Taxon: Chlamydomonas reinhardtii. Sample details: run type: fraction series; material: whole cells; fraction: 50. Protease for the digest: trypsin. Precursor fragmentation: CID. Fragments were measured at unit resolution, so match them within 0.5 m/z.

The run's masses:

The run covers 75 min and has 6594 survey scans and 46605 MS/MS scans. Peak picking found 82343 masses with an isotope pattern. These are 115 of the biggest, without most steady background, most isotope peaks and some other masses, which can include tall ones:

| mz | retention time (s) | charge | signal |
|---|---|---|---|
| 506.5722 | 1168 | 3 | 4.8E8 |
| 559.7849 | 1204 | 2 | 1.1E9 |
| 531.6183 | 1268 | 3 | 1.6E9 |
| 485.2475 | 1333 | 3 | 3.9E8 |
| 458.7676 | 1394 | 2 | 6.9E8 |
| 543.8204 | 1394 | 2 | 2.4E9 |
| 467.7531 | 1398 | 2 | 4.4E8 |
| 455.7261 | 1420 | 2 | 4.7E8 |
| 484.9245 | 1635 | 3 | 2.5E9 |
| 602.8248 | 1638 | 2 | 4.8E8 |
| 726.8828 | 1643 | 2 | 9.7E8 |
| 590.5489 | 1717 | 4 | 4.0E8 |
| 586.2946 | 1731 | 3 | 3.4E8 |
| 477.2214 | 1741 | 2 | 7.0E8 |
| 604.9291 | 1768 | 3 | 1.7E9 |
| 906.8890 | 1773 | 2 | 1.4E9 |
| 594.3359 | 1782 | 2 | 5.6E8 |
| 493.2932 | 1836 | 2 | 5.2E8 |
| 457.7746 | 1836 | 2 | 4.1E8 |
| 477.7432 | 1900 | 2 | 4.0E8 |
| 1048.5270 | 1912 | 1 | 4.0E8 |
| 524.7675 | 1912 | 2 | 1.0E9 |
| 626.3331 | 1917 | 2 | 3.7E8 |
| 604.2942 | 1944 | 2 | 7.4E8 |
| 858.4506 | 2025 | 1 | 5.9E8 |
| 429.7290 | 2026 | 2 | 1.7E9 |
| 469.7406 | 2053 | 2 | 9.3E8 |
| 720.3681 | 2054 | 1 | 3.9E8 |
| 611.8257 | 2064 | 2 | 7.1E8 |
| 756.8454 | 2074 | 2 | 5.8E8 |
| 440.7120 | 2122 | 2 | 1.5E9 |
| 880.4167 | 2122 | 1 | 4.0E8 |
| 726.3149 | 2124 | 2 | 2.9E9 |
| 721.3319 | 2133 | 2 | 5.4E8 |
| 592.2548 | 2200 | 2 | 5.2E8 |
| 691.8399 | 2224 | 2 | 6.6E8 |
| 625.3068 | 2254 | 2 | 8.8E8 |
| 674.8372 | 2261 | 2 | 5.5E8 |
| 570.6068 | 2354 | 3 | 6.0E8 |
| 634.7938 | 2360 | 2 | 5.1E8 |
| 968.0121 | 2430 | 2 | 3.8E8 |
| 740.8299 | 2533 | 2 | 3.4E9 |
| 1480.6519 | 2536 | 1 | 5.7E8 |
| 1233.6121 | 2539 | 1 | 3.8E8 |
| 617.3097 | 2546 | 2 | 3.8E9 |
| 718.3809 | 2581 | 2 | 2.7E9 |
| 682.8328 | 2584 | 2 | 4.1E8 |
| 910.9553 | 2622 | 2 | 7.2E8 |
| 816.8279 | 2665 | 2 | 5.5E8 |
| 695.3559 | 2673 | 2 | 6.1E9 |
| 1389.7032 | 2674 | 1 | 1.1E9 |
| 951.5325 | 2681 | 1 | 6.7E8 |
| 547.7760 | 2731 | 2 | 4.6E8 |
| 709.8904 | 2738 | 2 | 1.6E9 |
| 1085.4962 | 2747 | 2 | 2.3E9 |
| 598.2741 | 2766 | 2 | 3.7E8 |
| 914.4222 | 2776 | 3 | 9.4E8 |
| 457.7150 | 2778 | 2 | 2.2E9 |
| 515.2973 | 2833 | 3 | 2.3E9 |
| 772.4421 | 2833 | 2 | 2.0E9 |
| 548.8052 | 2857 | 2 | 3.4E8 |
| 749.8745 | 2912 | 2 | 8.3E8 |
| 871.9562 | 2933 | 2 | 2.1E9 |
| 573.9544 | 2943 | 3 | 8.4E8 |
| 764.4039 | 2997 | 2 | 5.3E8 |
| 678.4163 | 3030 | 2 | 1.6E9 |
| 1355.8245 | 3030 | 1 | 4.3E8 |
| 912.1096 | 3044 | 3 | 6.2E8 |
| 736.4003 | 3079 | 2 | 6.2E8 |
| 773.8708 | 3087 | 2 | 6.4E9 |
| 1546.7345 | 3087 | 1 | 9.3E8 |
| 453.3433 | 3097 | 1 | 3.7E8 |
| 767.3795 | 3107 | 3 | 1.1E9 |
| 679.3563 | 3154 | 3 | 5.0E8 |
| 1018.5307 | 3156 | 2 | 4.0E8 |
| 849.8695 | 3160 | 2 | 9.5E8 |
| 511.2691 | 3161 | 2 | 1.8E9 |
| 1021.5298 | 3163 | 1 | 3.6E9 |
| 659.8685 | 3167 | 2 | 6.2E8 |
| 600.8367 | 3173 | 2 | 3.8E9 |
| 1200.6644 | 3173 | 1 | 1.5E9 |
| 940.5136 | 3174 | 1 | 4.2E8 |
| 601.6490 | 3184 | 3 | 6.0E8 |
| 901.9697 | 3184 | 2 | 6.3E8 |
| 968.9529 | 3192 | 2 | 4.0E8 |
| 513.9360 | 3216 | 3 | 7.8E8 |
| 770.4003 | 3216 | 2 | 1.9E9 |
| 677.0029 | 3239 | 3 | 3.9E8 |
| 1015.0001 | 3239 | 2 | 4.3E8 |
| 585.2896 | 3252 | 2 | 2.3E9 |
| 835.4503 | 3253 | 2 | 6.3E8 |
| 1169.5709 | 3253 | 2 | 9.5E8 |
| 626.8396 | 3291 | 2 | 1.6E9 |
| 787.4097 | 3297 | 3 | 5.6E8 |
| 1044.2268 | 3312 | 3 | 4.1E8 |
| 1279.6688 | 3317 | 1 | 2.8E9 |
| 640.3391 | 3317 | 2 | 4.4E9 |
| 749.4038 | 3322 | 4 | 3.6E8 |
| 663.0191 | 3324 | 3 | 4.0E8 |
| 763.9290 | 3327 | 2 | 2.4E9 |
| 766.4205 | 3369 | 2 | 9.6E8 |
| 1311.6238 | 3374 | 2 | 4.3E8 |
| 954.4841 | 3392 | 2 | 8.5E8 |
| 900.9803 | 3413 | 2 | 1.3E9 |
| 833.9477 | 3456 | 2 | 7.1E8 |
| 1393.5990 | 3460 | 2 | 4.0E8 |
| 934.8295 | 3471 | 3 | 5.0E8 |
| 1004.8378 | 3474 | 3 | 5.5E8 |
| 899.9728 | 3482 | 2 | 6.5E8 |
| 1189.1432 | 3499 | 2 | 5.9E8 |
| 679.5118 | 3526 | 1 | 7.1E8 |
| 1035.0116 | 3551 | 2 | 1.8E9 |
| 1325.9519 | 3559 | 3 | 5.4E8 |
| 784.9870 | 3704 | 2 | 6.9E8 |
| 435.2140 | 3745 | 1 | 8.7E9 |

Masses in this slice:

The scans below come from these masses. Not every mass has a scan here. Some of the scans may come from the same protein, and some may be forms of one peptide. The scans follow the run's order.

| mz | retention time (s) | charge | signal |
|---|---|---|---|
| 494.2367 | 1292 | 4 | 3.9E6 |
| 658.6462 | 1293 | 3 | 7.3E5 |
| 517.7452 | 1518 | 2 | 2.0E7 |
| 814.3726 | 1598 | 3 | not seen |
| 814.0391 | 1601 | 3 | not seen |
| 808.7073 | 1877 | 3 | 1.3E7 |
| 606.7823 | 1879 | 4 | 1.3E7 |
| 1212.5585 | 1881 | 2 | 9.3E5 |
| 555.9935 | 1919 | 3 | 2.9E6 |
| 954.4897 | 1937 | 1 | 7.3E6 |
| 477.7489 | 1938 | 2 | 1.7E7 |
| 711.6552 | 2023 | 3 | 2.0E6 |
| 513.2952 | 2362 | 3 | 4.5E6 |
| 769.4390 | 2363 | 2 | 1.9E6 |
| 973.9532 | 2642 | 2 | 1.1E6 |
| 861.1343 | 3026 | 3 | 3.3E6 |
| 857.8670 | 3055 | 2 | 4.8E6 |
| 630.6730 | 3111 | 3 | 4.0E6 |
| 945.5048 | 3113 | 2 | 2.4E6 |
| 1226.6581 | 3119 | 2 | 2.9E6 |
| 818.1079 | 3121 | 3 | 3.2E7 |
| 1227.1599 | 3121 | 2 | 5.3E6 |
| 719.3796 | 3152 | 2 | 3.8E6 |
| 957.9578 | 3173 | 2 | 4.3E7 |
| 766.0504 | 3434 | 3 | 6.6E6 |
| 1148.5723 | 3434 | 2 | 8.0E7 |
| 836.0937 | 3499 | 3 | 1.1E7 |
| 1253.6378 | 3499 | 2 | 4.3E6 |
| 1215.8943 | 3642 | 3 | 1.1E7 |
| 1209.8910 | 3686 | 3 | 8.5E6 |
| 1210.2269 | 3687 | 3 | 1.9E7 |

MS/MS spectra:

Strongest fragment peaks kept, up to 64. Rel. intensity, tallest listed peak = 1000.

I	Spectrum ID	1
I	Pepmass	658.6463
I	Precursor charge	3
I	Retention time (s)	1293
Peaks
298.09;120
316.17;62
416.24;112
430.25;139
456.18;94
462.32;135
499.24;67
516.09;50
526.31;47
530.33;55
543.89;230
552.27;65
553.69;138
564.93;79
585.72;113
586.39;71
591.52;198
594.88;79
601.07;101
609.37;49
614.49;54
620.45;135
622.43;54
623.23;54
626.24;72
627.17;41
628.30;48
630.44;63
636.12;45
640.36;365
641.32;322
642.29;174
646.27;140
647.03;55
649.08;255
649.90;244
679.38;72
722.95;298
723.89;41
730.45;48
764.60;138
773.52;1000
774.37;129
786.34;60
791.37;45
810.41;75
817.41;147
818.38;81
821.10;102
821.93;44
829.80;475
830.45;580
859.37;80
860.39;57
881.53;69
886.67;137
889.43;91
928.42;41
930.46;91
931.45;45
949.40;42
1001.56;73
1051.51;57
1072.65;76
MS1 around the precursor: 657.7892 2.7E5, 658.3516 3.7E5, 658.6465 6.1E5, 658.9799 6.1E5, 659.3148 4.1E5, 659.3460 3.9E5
Candidate peptides: {"DSIITSYRDHC[+57.0215]QHVSR": 0.99}
Ions assigned:
626.24,y5
786.34,y6
462.32,y7++
679.38,y10++
722.95,y11++
773.52,y12++
829.80,y13++
553.69,y13+++
886.67,y14++
591.52,y14+++
620.45,y15+++
316.17,b3
530.33,b5
1051.51,b9
526.31,b9++
609.37,y5-NH3
821.10,y13-H2O++
298.09,b3-H2O

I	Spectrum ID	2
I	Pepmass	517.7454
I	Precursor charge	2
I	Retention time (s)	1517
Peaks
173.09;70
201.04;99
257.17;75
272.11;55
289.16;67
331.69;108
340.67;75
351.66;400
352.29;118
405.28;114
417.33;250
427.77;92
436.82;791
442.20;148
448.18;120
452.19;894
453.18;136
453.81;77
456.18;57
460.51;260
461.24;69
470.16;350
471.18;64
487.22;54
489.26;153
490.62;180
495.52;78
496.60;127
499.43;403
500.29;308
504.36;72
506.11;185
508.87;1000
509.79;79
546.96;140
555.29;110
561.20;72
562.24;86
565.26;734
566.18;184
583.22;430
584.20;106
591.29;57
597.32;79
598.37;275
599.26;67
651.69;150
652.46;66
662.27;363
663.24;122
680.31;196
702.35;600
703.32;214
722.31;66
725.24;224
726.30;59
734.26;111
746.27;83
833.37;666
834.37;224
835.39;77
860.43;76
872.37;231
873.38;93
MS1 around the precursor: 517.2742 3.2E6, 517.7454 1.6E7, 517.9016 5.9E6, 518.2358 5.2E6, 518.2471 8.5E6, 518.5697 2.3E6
Candidate peptides: {"GGSMHIYNR": 0.99}
Ions assigned:
289.16,y2
452.19,y3
565.26,y4
702.35,y5
351.66,y5++
833.37,y6
417.33,y6++
489.26,y8++
470.16,b5
583.22,b6
746.27,b7
860.43,b8
272.11,y2-NH3
442.20,a5
555.29,a6
508.87,parent-H2O++
453.18,y3 isotope
471.18,b5 isotope
566.18,y4 isotope
584.20,b6 isotope
703.32,y5 isotope
834.37,y6 isotope

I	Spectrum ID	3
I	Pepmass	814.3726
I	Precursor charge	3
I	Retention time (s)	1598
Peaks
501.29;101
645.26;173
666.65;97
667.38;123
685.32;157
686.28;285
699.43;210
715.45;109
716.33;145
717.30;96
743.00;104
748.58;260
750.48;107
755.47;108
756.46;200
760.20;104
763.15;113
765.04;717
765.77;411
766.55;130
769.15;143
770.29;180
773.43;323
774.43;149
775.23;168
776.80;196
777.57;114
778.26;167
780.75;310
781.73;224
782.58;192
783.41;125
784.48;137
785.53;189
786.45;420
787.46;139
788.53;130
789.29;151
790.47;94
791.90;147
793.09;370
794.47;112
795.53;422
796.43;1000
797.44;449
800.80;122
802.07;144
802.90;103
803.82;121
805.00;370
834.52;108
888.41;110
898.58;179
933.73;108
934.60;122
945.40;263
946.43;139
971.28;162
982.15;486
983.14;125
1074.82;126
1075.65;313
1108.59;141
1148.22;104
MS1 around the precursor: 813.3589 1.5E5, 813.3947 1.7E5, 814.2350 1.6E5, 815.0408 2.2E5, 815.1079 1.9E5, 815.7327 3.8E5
Candidate peptides: {"YKGEPHVC[+57.0215]ITM[+15.9949]YGDGAANQGQK isolated at M+1": 0.90}
Ions assigned:
645.26,y6
716.33,y7
773.43,y8
888.41,y9
945.40,y10
1108.59,y11
982.15,y18++
971.28,b8
748.58,b12++
776.80,b13++
834.52,b14++
898.58,b16++
933.73,y17++ or b17++
774.43,y8 isotope
946.43,y10 isotope

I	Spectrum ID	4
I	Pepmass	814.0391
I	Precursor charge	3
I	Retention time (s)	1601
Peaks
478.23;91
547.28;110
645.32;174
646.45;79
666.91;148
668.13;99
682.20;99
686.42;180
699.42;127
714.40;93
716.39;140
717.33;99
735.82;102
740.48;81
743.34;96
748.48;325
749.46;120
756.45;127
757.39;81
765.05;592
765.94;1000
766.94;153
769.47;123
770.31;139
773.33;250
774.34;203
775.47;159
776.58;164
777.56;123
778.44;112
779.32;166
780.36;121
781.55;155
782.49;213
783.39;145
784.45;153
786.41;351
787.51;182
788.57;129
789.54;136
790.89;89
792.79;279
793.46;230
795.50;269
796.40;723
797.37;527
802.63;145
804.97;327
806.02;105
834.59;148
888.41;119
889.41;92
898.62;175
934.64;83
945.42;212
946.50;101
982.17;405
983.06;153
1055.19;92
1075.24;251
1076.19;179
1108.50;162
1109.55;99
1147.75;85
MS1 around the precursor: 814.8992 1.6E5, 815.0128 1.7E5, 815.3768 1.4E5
Candidate peptides: {"YKGEPHVC[+57.0215]ITM[+15.9949]YGDGAANQGQK": 0.99}
Ions assigned:
645.32,y6
716.39,y7
773.33,y8
888.41,y9
945.42,y10
1108.50,y11
982.17,y18++
478.23,b4
666.91,b11++
748.48,b12++
834.59,b14++
898.62,b16++
1055.19,b19++
1147.75,b21++
646.45,y6 isotope
946.50,y10 isotope
1109.55,y11 isotope

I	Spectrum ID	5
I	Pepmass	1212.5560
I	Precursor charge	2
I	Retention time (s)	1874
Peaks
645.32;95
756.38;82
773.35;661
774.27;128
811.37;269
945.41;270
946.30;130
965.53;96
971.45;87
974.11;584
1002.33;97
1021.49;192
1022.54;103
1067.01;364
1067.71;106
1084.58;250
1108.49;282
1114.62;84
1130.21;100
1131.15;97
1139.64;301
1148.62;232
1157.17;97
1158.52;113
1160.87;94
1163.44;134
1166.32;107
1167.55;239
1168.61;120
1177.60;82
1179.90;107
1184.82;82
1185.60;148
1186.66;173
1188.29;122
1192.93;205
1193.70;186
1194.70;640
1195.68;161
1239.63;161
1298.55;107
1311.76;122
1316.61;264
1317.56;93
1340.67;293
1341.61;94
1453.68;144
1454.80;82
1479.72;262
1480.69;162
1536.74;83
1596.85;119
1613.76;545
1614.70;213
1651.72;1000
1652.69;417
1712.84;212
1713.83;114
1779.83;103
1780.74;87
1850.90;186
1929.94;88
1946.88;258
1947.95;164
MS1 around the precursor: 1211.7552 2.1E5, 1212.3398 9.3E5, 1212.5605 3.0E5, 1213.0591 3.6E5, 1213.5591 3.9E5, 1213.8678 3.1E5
Compared with scan 4, the neutral mass is about 16.00 Da lighter. Shared peaks include that scan's y6, y8, y10 and y11. Moved by the same mass, divided by the ion's charge: scan 4's b21++ to 1139.64, y18++ to 974.11.
Candidate peptides: {"YKGEPHVC[+57.0215]ITMYGDGAANQGQK": 0.99}
Ions assigned:
645.32,y6
773.35,y8
945.41,y10
1108.49,y11
1239.63,y12
1340.67,y13
1453.68,y14
1613.76,y15
1712.84,y16
974.11,y18++
1067.01,y20++
811.37,b7
971.45,b8
1084.58,b9
1185.60,b10
1316.61,b11
1479.72,b12
1536.74,b13
1651.72,b14
1779.83,b16
1850.90,b17
1139.64,b21++
756.38,y8-NH3
1167.55,b10-H2O
1298.55,b11-H2O
1946.88,y18 or b18-H2O
774.27,y8 isotope
946.30,y10 isotope
1317.56,b11 isotope
1341.61,y13 isotope
1454.80,y14 isotope
1480.69,b12 isotope
1614.70,y15 isotope
1652.69,b14 isotope
1713.83,y16 isotope
1780.74,b16 isotope

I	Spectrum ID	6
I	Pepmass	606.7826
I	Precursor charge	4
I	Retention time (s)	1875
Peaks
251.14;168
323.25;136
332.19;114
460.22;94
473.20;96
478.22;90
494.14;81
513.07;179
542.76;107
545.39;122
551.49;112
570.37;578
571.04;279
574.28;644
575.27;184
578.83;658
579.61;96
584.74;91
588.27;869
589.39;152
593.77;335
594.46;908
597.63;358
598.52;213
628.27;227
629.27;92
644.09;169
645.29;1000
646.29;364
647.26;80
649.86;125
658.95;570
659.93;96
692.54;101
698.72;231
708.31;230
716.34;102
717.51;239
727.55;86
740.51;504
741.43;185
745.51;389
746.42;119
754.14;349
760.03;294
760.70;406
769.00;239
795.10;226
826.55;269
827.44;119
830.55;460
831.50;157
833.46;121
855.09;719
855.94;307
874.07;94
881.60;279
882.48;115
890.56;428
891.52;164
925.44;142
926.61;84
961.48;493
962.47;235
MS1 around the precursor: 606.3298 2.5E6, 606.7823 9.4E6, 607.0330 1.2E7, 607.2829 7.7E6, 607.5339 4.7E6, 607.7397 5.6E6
Against scan 4, the neutral mass is about 15.99 Da lighter. Shared peaks include that scan's b4, y6 and y7. Moved by the same mass, divided by the ion's charge: scan 4's b11++ to 658.95, b12++ to 740.51, b14++ to 826.55, b16++ to 890.56.
Candidate peptides: {"YKGEPHVC[+57.0215]ITMYGDGAANQGQK": 0.99}
Ions assigned:
332.19,y3
460.22,y4
574.28,y5
645.29,y6
323.25,y6++
716.34,y7
727.55,y14++
925.44,y17++
478.22,b4
542.76,b9++
658.95,b11++
740.51,b12++
769.00,b13++
826.55,b14++
855.09,b15++
570.37,b15+++
890.56,b16++
628.27,y6-NH3
760.03,b13-H2O++ or b21+++
629.27,y6-NH3 isotope
646.29,y6 isotope

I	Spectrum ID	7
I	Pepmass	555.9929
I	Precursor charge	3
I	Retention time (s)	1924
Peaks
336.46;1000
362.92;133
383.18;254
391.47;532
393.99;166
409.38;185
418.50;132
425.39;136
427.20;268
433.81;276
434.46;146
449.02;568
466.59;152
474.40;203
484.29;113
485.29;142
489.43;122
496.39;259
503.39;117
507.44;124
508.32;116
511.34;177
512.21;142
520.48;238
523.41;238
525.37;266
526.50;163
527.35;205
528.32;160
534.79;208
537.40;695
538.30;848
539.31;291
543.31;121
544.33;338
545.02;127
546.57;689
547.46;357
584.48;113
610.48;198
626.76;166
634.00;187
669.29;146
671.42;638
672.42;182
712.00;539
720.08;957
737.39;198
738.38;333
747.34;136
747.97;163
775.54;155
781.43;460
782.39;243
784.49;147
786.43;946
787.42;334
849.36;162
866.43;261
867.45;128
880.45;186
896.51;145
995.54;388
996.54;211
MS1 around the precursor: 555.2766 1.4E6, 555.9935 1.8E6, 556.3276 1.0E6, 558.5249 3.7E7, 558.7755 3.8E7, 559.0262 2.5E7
Candidate peptides: {"RLLLNNGVDPADLKK": 0.99}
Ions assigned:
503.39,y4
671.42,y6
786.43,y7
393.99,y7++
383.18,b3
496.39,b4
610.48,b5
362.92,b6++
781.43,b7
391.47,b7++
880.45,b8
995.54,b9
546.57,b10++
485.29,y4-H2O
489.43,b9-H2O++
672.42,y6 isotope
782.39,b7 isotope
787.42,y7 isotope
996.54,b9 isotope

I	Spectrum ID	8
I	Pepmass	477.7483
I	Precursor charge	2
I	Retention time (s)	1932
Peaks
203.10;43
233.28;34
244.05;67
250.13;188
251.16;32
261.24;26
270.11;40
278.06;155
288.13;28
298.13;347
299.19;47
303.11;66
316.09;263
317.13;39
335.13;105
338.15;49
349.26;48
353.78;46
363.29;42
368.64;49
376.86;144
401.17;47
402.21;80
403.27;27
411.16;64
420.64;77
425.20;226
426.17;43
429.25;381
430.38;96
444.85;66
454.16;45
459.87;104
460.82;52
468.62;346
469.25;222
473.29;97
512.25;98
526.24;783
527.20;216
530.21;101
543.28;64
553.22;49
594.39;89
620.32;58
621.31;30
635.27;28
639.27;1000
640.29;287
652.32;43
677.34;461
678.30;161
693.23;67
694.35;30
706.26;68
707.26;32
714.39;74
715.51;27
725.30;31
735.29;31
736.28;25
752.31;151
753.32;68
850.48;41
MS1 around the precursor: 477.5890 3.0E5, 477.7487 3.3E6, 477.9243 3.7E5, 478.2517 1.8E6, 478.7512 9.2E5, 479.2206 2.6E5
Compared with scan 1, the neutral mass is about 1019.44 Da lighter. Shared peaks include scan 1's b3 and b5. Shifted by that mass, divided by the ion's charge: that scan's y14++ to 376.86 (y6++ here).
Candidate peptides: {"DSIITSYR": 0.99}
Ions assigned:
338.15,y2
425.20,y3
526.24,y4
639.27,y5
752.31,y6
376.86,y6++
203.10,b2
316.09,b3
429.25,b4
530.21,b5
298.13,b3-H2O
411.16,b4-H2O
512.25,b5-H2O
288.13,a3
401.17,a4
468.62,parent-H2O++
426.17,y3 isotope
430.38,b4 isotope
527.20,y4 isotope
640.29,y5 isotope
753.32,y6 isotope

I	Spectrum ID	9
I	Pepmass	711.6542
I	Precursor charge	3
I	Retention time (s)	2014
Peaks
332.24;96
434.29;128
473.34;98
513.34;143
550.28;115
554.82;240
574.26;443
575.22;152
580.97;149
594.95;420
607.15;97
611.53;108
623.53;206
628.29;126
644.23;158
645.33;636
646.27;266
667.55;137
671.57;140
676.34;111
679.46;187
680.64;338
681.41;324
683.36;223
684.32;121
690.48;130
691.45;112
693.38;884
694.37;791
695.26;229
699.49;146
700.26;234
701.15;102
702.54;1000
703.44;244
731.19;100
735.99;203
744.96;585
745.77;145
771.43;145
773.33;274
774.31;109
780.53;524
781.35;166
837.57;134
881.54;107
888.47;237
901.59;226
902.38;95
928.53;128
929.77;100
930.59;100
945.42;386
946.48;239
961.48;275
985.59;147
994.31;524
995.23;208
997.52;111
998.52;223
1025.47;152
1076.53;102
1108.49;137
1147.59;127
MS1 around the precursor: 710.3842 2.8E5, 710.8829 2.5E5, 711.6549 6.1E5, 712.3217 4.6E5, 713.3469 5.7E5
Relative to scan 5, the neutral mass is about 291.16 Da lighter. The peaks in common include that scan's y6, y8, y10 and y11. Moved by the same mass, divided by the ion's charge: scan 5's b11 to 1025.47 (b9 here), b21++ to 994.31 (b19++ here).
Candidate peptides: {"GEPHVC[+57.0215]ITMYGDGAANQGQK": 0.99}
Ions assigned:
332.24,y3
574.26,y5
645.33,y6
773.33,y8
888.47,y9
945.42,y10
473.34,y10++
1108.49,y11
554.82,y11++
1025.47,b9
513.34,b9++
594.95,b10++
623.53,b11++
680.64,b12++
744.96,b14++
780.53,b15++
837.57,b16++
901.59,b17++
994.31,b19++
628.29,y6-NH3
700.26,b13-H2O++
735.99,b14-H2O++
771.43,b15-H2O++
575.22,y5 isotope
646.27,y6 isotope
774.31,y8 isotope
946.48,y10 isotope

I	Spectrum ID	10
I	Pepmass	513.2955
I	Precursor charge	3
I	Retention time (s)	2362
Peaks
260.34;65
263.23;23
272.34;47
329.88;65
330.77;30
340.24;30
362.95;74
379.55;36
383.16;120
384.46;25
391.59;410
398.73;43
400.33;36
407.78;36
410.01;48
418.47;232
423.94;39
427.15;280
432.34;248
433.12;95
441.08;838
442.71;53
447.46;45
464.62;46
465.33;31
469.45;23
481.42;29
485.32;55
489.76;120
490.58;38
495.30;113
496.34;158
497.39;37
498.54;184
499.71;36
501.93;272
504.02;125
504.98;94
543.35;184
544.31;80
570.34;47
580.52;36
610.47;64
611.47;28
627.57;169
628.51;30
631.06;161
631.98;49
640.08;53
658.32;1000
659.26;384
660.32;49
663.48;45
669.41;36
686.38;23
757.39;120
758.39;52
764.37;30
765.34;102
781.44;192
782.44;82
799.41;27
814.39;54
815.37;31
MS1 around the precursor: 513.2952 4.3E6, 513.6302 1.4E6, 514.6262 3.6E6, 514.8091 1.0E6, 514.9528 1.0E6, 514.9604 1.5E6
Compared with scan 7, this peptide measures about 128.09 Da lighter. Recurring here: scan 7's b4, b5, b7 and b7++. Shifted by that mass: scan 7's y6 to 543.35 (y5 here), y7 to 658.32 (y6 here).
Candidate peptides: {"RLLLNNGVDPADLK": 0.99}
Ions assigned:
543.35,y5
658.32,y6
757.39,y7
814.39,y8
407.78,y8++
496.34,b4
610.47,b5
781.44,b7
391.59,b7++
441.08,b8++
498.54,b9++
631.06,b12-H2O++
489.76,b9-NH3++ or b9-H2O++
497.39,b4 isotope
544.31,y5 isotope
611.47,b5 isotope
659.26,y6 isotope
758.39,y7 isotope
782.44,b7 isotope
815.37,y8 isotope

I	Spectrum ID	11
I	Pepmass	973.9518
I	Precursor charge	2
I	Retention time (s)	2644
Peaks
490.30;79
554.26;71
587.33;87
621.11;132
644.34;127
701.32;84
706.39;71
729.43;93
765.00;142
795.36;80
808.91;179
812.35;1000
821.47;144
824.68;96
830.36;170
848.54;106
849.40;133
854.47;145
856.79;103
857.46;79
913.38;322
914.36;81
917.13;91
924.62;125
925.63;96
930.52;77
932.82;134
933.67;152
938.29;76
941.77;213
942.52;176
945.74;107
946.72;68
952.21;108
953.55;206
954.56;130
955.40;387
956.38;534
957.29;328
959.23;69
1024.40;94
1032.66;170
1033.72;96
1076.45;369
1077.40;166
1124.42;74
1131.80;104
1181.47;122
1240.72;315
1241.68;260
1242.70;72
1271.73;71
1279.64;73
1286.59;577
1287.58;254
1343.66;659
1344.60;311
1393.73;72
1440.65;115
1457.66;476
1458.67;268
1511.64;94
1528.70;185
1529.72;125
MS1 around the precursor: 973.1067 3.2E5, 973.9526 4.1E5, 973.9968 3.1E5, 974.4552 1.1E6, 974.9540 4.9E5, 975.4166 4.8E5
Candidate peptides: {"AYALANGPIVM[+15.9949]EM[+15.9949]DTYR": 0.99}
Ions assigned:
554.26,y4
701.32,y5
830.36,y6
1076.45,y8
1286.59,y10
1343.66,y11
1457.66,y12
729.43,y12++
1528.70,y13
765.00,y13++
821.47,y14++
490.30,b5
1393.73,b13
959.23,y7-H2O
1440.65,y12-NH3
1511.64,y13-NH3
587.33,b6-NH3
644.34,b7-NH3
854.47,b9-NH3
953.55,b10-NH3
812.35,y6-H2O or y14-H2O++
954.56,b10-NH3 isotope
1077.40,y8 isotope
1287.58,y10 isotope
1344.60,y11 isotope
1458.67,y12 isotope
1529.72,y13 isotope

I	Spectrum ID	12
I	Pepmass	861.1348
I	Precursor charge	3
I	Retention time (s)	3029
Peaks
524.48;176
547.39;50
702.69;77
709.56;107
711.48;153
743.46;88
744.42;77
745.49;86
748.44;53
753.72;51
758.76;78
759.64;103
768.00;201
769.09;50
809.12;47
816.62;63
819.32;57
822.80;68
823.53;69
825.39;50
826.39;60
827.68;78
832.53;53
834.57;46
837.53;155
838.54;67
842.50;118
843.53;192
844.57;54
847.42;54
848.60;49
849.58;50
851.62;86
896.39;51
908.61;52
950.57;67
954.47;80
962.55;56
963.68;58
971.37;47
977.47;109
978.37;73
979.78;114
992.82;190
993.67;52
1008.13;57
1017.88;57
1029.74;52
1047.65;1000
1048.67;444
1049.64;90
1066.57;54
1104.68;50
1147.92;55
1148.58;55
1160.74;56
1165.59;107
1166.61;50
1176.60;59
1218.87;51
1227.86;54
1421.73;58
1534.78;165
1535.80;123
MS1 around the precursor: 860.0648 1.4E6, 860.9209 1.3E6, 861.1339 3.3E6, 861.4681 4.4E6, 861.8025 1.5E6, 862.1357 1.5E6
Candidate peptides: {"KNNFYGGN[+0.9840]GIVGAQIPLGAGIALAHK": 0.70, "KN[+0.9840]NFYGGNGIVGAQIPLGAGIALAHK": 0.10, "KNN[+0.9840]FYGGNGIVGAQIPLGAGIALAHK": 0.05}
These differ only in where the modification sits.
Ions assigned for the first candidate:
837.53,y9
950.57,y10
1047.65,y11
524.48,y11++
1160.74,y12
843.53,y18++
896.39,b8
1066.57,b10
1165.59,b11
1421.73,b14
711.48,b14++
1534.78,b15
768.00,b15++
816.62,b16++
1029.74,y11-H2O
1148.58,b11-NH3
838.54,y9 isotope
1048.67,y11 isotope
1166.61,b11 isotope
1535.80,b15 isotope

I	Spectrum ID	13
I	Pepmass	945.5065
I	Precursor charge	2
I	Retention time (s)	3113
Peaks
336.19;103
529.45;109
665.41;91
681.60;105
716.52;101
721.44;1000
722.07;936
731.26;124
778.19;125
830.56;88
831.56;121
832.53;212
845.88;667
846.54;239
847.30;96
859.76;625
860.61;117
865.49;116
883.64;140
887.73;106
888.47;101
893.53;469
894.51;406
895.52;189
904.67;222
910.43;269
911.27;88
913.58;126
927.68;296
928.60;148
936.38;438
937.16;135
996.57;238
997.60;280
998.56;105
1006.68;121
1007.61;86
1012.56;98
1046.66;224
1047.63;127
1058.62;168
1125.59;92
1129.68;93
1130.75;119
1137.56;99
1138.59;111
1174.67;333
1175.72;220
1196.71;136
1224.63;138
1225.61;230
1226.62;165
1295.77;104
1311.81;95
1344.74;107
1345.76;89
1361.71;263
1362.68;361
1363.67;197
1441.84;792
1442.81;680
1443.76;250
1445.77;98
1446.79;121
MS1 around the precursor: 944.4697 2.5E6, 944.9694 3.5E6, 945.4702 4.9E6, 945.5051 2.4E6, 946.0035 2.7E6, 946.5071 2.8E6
Candidate peptides: {"GDYIPGIKVDGMDVLAVK": 0.99}
Ions assigned:
529.45,y5
832.53,y8
1046.66,y10
1174.67,y11
1344.74,y13
1441.84,y14
721.44,y14++
778.19,y15++
859.76,y16++
336.19,b3
716.52,b7
1058.62,b10
1361.71,b13
936.38,parent-H2O++
1047.63,y10 isotope
1175.72,y11 isotope
1345.76,y13 isotope
1442.81,y14 isotope

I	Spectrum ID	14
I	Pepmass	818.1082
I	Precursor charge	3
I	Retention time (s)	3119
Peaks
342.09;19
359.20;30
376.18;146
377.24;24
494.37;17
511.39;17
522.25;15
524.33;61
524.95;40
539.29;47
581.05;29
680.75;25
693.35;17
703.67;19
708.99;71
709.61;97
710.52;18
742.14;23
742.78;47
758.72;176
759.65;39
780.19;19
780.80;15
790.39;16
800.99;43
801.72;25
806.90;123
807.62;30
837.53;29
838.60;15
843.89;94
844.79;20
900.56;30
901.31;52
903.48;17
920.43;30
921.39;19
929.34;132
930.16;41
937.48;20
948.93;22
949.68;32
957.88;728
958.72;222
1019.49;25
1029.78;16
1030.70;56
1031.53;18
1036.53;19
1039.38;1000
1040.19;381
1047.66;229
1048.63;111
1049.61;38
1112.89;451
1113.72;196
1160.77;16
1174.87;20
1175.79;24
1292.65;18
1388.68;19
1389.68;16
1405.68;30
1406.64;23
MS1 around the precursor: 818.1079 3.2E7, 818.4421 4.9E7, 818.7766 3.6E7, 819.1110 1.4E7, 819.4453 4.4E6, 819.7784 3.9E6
Candidate peptides: {"NNFYGGNGIVGAQIPLGAGIALAHK": 0.99}
Ions assigned:
709.61,y7
837.53,y9
1047.66,y11
524.33,y11++
1160.77,y12
581.05,y12++
680.75,y14++
708.99,y15++
758.72,y16++
843.89,y18++
900.56,y19++
929.34,y20++
1039.38,y22++
1112.89,y23++
376.18,b3
1292.65,b13
1405.68,b14
359.20,b3-NH3
1019.49,b10-NH3
957.88,y21++ or b20++
377.24,b3 isotope
710.52,y7 isotope
838.60,y9 isotope
1048.63,y11 isotope
1406.64,b14 isotope

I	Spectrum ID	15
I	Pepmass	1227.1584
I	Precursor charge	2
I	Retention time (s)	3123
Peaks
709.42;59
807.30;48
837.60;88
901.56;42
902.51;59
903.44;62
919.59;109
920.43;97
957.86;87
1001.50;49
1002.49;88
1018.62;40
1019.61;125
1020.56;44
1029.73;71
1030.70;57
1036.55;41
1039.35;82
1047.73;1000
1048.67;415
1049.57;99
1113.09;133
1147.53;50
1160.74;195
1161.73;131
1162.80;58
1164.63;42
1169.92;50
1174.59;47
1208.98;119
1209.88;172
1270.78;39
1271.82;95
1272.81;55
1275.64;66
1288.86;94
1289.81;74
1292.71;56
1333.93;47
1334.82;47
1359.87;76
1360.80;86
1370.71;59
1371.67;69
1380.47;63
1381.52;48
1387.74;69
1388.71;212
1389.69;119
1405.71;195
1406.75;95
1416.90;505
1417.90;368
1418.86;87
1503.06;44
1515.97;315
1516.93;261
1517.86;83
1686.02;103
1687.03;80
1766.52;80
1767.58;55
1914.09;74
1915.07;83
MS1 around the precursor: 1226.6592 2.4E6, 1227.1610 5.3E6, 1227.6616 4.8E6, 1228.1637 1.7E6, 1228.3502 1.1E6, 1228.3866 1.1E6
Candidate peptides: {"NNFYGGNGIVGAQIPLGAGIALAHK isolated at M+1": 0.99}
Ions assigned:
709.42,y7
837.60,y9
1047.73,y11
1160.74,y12
1288.86,y13
1359.87,y14
1416.90,y15
1515.97,y16
1686.02,y18
957.86,y21++
1039.35,y22++
1169.92,y24++
1036.55,b10
1164.63,b12
1292.71,b13
1405.71,b14
1029.73,y11-H2O
1270.78,y13-H2O
1271.82,y13-NH3
807.30,b8-NH3
919.59,b9-H2O
1018.62,b10-H2O
1019.61,b10-NH3
1147.53,b12-NH3
1275.64,b13-NH3
1387.74,b14-H2O
1388.71,b14-NH3
1020.56,b10-NH3 isotope
1048.67,y11 isotope
1161.73,y12 isotope
1272.81,y13-NH3 isotope
1289.81,y13 isotope
1389.69,b14-NH3 isotope
1406.75,b14 isotope
1417.90,y15 isotope
1516.93,y16 isotope
1687.03,y18 isotope

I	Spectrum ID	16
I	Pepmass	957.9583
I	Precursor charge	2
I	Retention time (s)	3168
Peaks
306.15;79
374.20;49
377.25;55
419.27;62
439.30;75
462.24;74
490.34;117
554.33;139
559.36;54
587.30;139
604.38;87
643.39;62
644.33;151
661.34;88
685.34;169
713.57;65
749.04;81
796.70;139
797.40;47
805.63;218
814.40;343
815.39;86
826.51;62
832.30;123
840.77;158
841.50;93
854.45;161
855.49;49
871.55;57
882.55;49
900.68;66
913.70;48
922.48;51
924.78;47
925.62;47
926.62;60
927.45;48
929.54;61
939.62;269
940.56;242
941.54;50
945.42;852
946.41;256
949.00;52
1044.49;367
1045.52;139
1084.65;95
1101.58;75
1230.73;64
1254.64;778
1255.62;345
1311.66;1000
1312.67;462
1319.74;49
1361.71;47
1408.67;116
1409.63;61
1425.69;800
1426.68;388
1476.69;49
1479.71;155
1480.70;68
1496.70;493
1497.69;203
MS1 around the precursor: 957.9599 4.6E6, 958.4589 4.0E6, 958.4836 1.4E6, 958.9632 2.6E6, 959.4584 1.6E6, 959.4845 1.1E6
Compared with scan 11, this peptide measures about 31.99 Da lighter. Shared peaks include scan 11's b5 and y4. Shifted by that mass: that scan's b13 to 1361.71, y8 to 1044.49, y10 to 1254.64, y11 to 1311.66, y12 to 1425.69.
Candidate peptides: {"AYALANGPIVMEMDTYR": 0.99}
Ions assigned:
439.30,y3
554.33,y4
685.34,y5
814.40,y6
945.42,y7
1044.49,y8
1254.64,y10
1311.66,y11
1425.69,y12
713.57,y12++
1496.70,y13
749.04,y13++
805.63,y14++
922.48,y16++
306.15,b3
419.27,b4
490.34,b5
604.38,b6
661.34,b7
871.55,b9
1101.58,b11
1230.73,b12
1361.71,b13
1476.69,b14
797.40,y6-NH3
1408.67,y12-NH3
1479.71,y13-NH3
587.30,b6-NH3
643.39,b7-H2O
644.33,b7-NH3
854.45,b9-NH3
1084.65,b11-NH3
462.24,a5
949.00,parent-H2O++
815.39,y6 isotope
855.49,b9-NH3 isotope
946.41,y7 isotope
1045.52,y8 isotope
1255.62,y10 isotope
1312.67,y11 isotope
1409.63,y12-NH3 isotope
1426.68,y12 isotope
1480.70,y13-NH3 isotope
1497.69,y13 isotope

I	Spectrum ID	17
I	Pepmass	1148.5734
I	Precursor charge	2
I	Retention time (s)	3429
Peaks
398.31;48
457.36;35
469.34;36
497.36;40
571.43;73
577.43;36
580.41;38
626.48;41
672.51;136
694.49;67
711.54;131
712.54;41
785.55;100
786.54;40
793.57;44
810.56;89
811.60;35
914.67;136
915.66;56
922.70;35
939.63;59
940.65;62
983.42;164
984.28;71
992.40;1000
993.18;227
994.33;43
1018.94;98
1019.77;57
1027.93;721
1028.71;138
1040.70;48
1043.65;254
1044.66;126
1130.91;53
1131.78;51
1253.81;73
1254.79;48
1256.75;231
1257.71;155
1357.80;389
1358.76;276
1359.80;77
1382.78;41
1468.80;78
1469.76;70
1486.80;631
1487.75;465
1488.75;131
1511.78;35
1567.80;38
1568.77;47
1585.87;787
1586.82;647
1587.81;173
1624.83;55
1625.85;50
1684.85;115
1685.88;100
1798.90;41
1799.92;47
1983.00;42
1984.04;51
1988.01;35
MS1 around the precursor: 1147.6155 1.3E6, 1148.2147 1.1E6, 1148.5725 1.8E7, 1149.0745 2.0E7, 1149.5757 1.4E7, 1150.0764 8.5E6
Candidate peptides: {"IEAPSNVVETNVEELTNFYK": 0.99}
Ions assigned:
457.36,y3
571.43,y4
672.51,y5
785.55,y6
914.67,y7
1043.65,y8
1256.75,y10
1357.80,y11
1486.80,y12
1585.87,y13
1684.85,y14
1798.90,y15
1983.00,y17
992.40,y17++
1027.93,y18++
711.54,b7
810.56,b8
939.63,b9
1040.70,b10
1253.81,b12
1382.78,b13
1511.78,b14
1624.83,b15
1468.80,y12-H2O
1567.80,y13-H2O
1568.77,y13-NH3
694.49,b7-NH3
793.57,b8-NH3
922.70,b9-NH3
712.54,b7 isotope
786.54,y6 isotope
811.60,b8 isotope
915.66,y7 isotope
1044.66,y8 isotope
1254.79,b12 isotope
1257.71,y10 isotope
1358.76,y11 isotope
1487.75,y12 isotope
1586.82,y13 isotope
1625.85,b15 isotope
1685.88,y14 isotope
1799.92,y15 isotope
1984.04,y17 isotope

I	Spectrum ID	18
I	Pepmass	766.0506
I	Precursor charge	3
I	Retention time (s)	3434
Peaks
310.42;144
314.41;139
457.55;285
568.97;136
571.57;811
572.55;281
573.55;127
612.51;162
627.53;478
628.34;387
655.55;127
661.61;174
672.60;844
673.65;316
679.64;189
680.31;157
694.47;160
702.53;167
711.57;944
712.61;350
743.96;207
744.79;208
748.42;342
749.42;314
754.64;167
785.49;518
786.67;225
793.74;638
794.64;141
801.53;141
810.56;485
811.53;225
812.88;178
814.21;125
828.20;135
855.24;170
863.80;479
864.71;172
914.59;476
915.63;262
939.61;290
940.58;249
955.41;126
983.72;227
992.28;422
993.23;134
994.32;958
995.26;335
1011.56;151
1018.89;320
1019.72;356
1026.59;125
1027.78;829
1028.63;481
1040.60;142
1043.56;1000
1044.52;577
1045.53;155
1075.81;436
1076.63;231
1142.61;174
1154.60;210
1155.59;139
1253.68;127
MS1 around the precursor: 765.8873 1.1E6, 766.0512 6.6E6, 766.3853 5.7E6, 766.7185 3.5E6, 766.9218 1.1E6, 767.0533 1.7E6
The same neutral mass as scan 17, in a different charge state and at about the same time. Shared peaks include that scan's y3, y4, y5, y6, y7, y8, y17++ and y18++.
Candidate peptides: {"IEAPSNVVETNVEELTNFYK": 0.99}
Ions assigned:
310.42,y2
457.55,y3
571.57,y4
672.60,y5
785.49,y6
914.59,y7
1043.56,y8
1142.61,y9
679.64,y11++
743.96,y12++
793.74,y13++
992.28,y17++
1027.78,y18++
314.41,b3
612.51,b6
711.57,b7
810.56,b8
939.61,b9
1040.60,b10
1154.60,b11
1253.68,b12
627.53,b12++
812.88,b15++
863.80,b16++
994.32,b18++
1075.81,b19++
1026.59,y8-NH3
694.47,b7-NH3
568.97,b11-H2O++
572.55,y4 isotope
673.65,y5 isotope
712.61,b7 isotope
786.67,y6 isotope
811.53,b8 isotope
915.63,y7 isotope
1044.52,y8 isotope
1155.59,b11 isotope

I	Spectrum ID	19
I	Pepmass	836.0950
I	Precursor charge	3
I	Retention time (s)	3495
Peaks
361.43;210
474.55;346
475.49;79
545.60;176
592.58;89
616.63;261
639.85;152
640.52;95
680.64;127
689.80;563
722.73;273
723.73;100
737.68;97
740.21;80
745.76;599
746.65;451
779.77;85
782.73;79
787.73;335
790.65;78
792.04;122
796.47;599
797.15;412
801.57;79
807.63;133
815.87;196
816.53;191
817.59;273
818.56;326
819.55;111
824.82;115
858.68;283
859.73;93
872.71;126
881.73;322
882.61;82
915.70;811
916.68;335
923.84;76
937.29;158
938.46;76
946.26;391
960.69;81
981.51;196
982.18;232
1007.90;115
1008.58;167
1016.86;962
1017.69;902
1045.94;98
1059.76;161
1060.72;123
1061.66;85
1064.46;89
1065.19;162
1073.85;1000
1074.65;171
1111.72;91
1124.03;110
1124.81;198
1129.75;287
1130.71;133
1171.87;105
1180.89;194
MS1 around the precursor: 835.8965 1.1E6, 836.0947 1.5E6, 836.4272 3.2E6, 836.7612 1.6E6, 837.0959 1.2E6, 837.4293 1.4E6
Candidate peptides: {"GFC[+57.0215]HLYDGQEAVLTGIEAAITLK": 0.99}
Ions assigned:
361.43,y3
474.55,y4
545.60,y5
616.63,y6
745.76,y7
858.68,y8
915.70,y9
1016.86,y10
1129.75,y11
807.63,y16++
817.59,y22+++
639.85,b11++
796.47,b14++
881.73,b16++
946.26,b17++
1073.85,b20++
1180.89,b22++
680.64,b12-H2O++
787.73,b14-H2O++
872.71,b16-H2O++
937.29,b17-H2O++
1171.87,b22-H2O++
475.49,y4 isotope
859.73,y8 isotope
916.68,y9 isotope
1130.71,y11 isotope

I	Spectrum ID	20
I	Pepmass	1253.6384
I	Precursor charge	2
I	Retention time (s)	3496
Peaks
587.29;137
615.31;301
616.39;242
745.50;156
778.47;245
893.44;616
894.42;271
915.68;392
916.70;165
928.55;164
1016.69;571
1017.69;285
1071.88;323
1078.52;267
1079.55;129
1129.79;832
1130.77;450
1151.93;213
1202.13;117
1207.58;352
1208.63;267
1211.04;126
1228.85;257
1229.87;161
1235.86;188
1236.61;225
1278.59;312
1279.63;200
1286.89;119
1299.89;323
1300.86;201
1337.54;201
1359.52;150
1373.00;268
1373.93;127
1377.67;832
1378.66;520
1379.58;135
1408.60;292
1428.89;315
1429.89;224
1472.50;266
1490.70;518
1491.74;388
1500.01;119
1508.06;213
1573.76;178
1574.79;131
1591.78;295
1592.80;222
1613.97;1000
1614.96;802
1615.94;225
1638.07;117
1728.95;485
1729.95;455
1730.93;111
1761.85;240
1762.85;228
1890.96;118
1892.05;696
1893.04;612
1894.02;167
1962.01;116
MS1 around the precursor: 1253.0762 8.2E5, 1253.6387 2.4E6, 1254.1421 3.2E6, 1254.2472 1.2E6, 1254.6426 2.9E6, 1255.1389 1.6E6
Same neutral mass as scan 19, at another charge and at about the same time. The peaks in common include scan 19's y7, y9, y10 and y11.
Candidate peptides: {"GFC[+57.0215]HLYDGQEAVLTGIEAAITLK": 0.99}
Ions assigned:
745.50,y7
915.68,y9
1016.69,y10
1129.79,y11
1228.85,y12
1299.89,y13
1428.89,y14
1613.97,y16
1728.95,y17
1892.05,y18
1071.88,y20++
1151.93,y21++
615.31,b5
778.47,b6
893.44,b7
1078.52,b9
1207.58,b10
1278.59,b11
1377.67,b12
1490.70,b13
1591.78,b14
1761.85,b16
1890.96,b17
1962.01,b18
1573.76,b14-H2O
587.29,a5
894.42,b7 isotope
916.70,y9 isotope
1017.69,y10 isotope
1079.55,b9 isotope
1130.77,y11 isotope
1208.63,b10 isotope
1229.87,y12 isotope
1279.63,b11 isotope
1300.86,y13 isotope
1378.66,b12 isotope
1429.89,y14 isotope
1491.74,b13 isotope
1592.80,b14 isotope
1614.96,y16 isotope
1729.95,y17 isotope
1762.85,b16 isotope
1893.04,y18 isotope

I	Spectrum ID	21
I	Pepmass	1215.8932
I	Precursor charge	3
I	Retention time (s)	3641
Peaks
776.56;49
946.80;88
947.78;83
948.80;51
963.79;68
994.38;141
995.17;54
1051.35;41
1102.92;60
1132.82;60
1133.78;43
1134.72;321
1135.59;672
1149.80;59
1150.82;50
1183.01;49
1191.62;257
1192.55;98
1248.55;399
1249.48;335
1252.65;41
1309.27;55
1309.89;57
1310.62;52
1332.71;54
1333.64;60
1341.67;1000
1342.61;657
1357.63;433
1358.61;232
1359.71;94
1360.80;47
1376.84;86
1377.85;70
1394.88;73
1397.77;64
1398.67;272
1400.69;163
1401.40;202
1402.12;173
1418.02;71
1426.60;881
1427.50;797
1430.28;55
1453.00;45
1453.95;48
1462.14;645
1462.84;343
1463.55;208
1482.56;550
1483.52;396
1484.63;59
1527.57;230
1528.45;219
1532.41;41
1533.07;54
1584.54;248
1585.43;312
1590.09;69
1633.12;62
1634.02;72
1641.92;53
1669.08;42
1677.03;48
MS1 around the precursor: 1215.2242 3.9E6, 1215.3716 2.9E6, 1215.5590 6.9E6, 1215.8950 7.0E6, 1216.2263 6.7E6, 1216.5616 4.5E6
Candidate peptides: {"YEALNMAGLWNLPAIFVC[+57.0215]ENN[+0.9840]HYGM[+15.9949]GTAEWR isolated at M+1": 0.40, "YEALNMAGLWNLPAIFVC[+57.0215]EN[+0.9840]NHYGM[+15.9949]GTAEWR isolated at M+1": 0.40}
Ions assigned for the first candidate:
994.38,y16++
1134.72,y19++
1191.62,y20++
1248.55,y21++
1341.67,y22++
1426.60,y24++
1462.14,y25++
1584.54,y27++
1677.03,y29++
1376.84,b12
1463.55,b25++
1527.57,y26++ or b14-NH3
1377.85,b12 isotope

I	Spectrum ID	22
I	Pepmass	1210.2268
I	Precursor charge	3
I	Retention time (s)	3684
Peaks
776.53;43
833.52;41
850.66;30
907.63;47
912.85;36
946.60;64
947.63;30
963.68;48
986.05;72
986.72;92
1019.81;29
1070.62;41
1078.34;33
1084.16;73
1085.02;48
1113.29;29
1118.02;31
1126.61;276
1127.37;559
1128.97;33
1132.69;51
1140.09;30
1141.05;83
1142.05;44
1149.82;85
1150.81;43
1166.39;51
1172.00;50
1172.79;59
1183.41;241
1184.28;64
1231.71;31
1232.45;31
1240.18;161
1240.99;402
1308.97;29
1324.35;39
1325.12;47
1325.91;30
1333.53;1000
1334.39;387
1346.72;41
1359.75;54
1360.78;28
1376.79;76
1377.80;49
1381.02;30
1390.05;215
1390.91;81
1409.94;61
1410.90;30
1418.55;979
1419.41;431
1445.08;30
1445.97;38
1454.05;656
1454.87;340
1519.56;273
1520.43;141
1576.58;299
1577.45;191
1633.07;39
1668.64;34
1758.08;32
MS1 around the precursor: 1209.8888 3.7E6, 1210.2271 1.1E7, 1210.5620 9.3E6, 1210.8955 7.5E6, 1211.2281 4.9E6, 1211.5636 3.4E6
Candidate peptides: {"YEALNMAGLWNLPAIFVC[+57.0215]EN[+0.9840]NHYGMGTAEWR": 0.30, "YEALNMAGLWNLPAIFVC[+57.0215]ENN[+0.9840]HYGMGTAEWR": 0.30, "YEALNMAGLWNLPAIFVC[+57.0215]ENNHYGMGTAEWR isolated at M+1": 0.15, "YEALNMAGLWN[+0.9840]LPAIFVC[+57.0215]ENNHYGMGTAEWR": 0.10}
A deamidated peptide is hard to tell from a heavier isotope of the unmodified one.
Ions assigned for the first candidate:
1070.62,y9
912.85,y15++
986.72,y16++
1127.37,y19++
1183.41,y20++
1240.99,y21++
1333.53,y22++
1418.55,y24++
1454.05,y25++
1519.56,y26++
1576.58,y27++
1376.79,b12
1149.82,b10 or y30-H2O+++
1390.05,y23++ or b24++
1377.80,b12 isotope

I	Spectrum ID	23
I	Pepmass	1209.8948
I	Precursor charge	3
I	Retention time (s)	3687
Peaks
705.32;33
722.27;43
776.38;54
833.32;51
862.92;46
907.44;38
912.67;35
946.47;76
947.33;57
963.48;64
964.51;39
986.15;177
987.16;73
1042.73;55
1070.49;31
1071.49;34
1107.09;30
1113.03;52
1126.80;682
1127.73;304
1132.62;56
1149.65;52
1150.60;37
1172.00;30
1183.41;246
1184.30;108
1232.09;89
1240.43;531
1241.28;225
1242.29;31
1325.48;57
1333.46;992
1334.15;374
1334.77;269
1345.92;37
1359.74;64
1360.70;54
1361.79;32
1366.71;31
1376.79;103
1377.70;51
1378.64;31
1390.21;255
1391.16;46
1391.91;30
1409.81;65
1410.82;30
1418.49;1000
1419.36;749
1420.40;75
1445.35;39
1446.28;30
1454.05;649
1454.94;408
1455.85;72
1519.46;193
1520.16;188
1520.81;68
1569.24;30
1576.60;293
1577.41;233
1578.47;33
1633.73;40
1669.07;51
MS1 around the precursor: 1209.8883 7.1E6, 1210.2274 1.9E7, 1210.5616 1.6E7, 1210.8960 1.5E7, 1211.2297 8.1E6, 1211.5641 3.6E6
Candidate peptides: {"YEALNMAGLWNLPAIFVC[+57.0215]ENNHYGMGTAEWR": 0.99}
Ions assigned:
907.44,y8
1070.49,y9
912.67,y15++
986.15,y16++
1042.73,y17++
1126.80,y19++
1183.41,y20++
1240.43,y21++
1333.46,y22++
1418.49,y24++
1454.05,y25++
1519.46,y26++
1576.60,y27++
722.27,b6
963.48,b9
1149.65,b10
1376.79,b12
705.32,b6-NH3
776.38,b7-NH3
946.47,b9-NH3
1359.74,b12-NH3
947.33,b9-NH3 isotope
964.51,b9 isotope
1150.60,b10 isotope
1360.70,b12-NH3 isotope
1377.70,b12 isotope

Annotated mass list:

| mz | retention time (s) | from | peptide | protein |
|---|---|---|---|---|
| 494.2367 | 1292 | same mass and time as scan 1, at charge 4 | DSIITSYRDHC[+57.0215]QHVSR | Pyruvate dehydrogenase E1 component subunit alpha (A0A2K3DKC3) |
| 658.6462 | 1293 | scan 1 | DSIITSYRDHC[+57.0215]QHVSR | Pyruvate dehydrogenase E1 component subunit alpha (A0A2K3DKC3) |
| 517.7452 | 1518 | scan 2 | GGSMHIYNR | Pyruvate dehydrogenase E1 component subunit alpha (A0A2K3DKC3) |
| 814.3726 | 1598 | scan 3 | YKGEPHVC[+57.0215]ITM[+15.9949]YGDGAANQGQK isolated at M+1 | Pyruvate dehydrogenase E1 component subunit alpha (A0A2K3DKC3) |
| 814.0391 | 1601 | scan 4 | YKGEPHVC[+57.0215]ITM[+15.9949]YGDGAANQGQK | Pyruvate dehydrogenase E1 component subunit alpha (A0A2K3DKC3) |
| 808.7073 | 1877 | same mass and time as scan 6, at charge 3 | YKGEPHVC[+57.0215]ITMYGDGAANQGQK | Pyruvate dehydrogenase E1 component subunit alpha (A0A2K3DKC3) |
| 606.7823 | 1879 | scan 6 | YKGEPHVC[+57.0215]ITMYGDGAANQGQK | Pyruvate dehydrogenase E1 component subunit alpha (A0A2K3DKC3) |
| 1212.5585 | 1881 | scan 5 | YKGEPHVC[+57.0215]ITMYGDGAANQGQK | Pyruvate dehydrogenase E1 component subunit alpha (A0A2K3DKC3) |
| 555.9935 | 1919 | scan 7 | RLLLNNGVDPADLKK | Pyruvate dehydrogenase E1 component subunit alpha (A0A2K3DKC3) |
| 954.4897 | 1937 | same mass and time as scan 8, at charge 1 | DSIITSYR | Pyruvate dehydrogenase E1 component subunit alpha (A0A2K3DKC3) |
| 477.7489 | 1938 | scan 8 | DSIITSYR | Pyruvate dehydrogenase E1 component subunit alpha (A0A2K3DKC3) |
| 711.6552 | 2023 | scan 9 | GEPHVC[+57.0215]ITMYGDGAANQGQK | Pyruvate dehydrogenase E1 component subunit alpha (A0A2K3DKC3) |
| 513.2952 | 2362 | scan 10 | RLLLNNGVDPADLK | Pyruvate dehydrogenase E1 component subunit alpha (A0A2K3DKC3) |
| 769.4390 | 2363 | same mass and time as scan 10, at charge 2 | RLLLNNGVDPADLK | Pyruvate dehydrogenase E1 component subunit alpha (A0A2K3DKC3) |
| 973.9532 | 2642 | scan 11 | AYALANGPIVM[+15.9949]EM[+15.9949]DTYR | Pyruvate dehydrogenase E1 component subunit alpha (A0A2K3DKC3) |
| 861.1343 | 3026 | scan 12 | KNNFYGGN[+0.9840]GIVGAQIPLGAGIALAHK (site uncertain) | Pyruvate dehydrogenase E1 component subunit alpha (A0A2K3DKC3) |
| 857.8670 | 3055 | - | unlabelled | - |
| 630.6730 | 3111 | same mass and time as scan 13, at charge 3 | GDYIPGIKVDGMDVLAVK | Pyruvate dehydrogenase E1 component subunit alpha (A0A2K3DKC3) |
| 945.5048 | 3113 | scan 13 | GDYIPGIKVDGMDVLAVK | Pyruvate dehydrogenase E1 component subunit alpha (A0A2K3DKC3) |
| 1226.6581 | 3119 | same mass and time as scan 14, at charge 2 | NNFYGGNGIVGAQIPLGAGIALAHK | Pyruvate dehydrogenase E1 component subunit alpha (A0A2K3DKC3) |
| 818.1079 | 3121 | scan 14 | NNFYGGNGIVGAQIPLGAGIALAHK | Pyruvate dehydrogenase E1 component subunit alpha (A0A2K3DKC3) |
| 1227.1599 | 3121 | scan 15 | NNFYGGNGIVGAQIPLGAGIALAHK isolated at M+1 | Pyruvate dehydrogenase E1 component subunit alpha (A0A2K3DKC3) |
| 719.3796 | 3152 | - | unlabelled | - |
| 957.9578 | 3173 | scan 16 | AYALANGPIVMEMDTYR | Pyruvate dehydrogenase E1 component subunit alpha (A0A2K3DKC3) |
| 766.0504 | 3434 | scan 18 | IEAPSNVVETNVEELTNFYK | Pyruvate dehydrogenase E1 component subunit alpha (A0A2K3DKC3) |
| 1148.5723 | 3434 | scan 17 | IEAPSNVVETNVEELTNFYK | Pyruvate dehydrogenase E1 component subunit alpha (A0A2K3DKC3) |
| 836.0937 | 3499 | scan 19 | GFC[+57.0215]HLYDGQEAVLTGIEAAITLK | Pyruvate dehydrogenase E1 component subunit alpha (A0A2K3DKC3) |
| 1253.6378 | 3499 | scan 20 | GFC[+57.0215]HLYDGQEAVLTGIEAAITLK | Pyruvate dehydrogenase E1 component subunit alpha (A0A2K3DKC3) |
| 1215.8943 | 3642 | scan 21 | YEALNMAGLWNLPAIFVC[+57.0215]ENN[+0.9840]HYGM[+15.9949]GTAEWR isolated at M+1 (only a guess) | Pyruvate dehydrogenase E1 component subunit alpha (A0A2K3DKC3), if the peptide is right |
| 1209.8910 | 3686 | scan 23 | YEALNMAGLWNLPAIFVC[+57.0215]ENNHYGMGTAEWR | Pyruvate dehydrogenase E1 component subunit alpha (A0A2K3DKC3) |
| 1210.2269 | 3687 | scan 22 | YEALNMAGLWNLPAIFVC[+57.0215]EN[+0.9840]NHYGMGTAEWR (uncertain) | Pyruvate dehydrogenase E1 component subunit alpha (A0A2K3DKC3) |

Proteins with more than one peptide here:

- Scans 1, 2, 3, 4, 5, 6, 7, 8, 9, 10, 11, 12, 13, 14, 15, 16, 17, 18, 19, 20, 22 and 23: 14 peptides of Pyruvate dehydrogenase E1 component subunit alpha (CHLRE_07g337650v5, A0A2K3DKC3). These scans cover residues 47-66, 89-127, 150-237, 248-265, 273-289 and 323-337 of its 396 residues. Scan 21 may belong here too.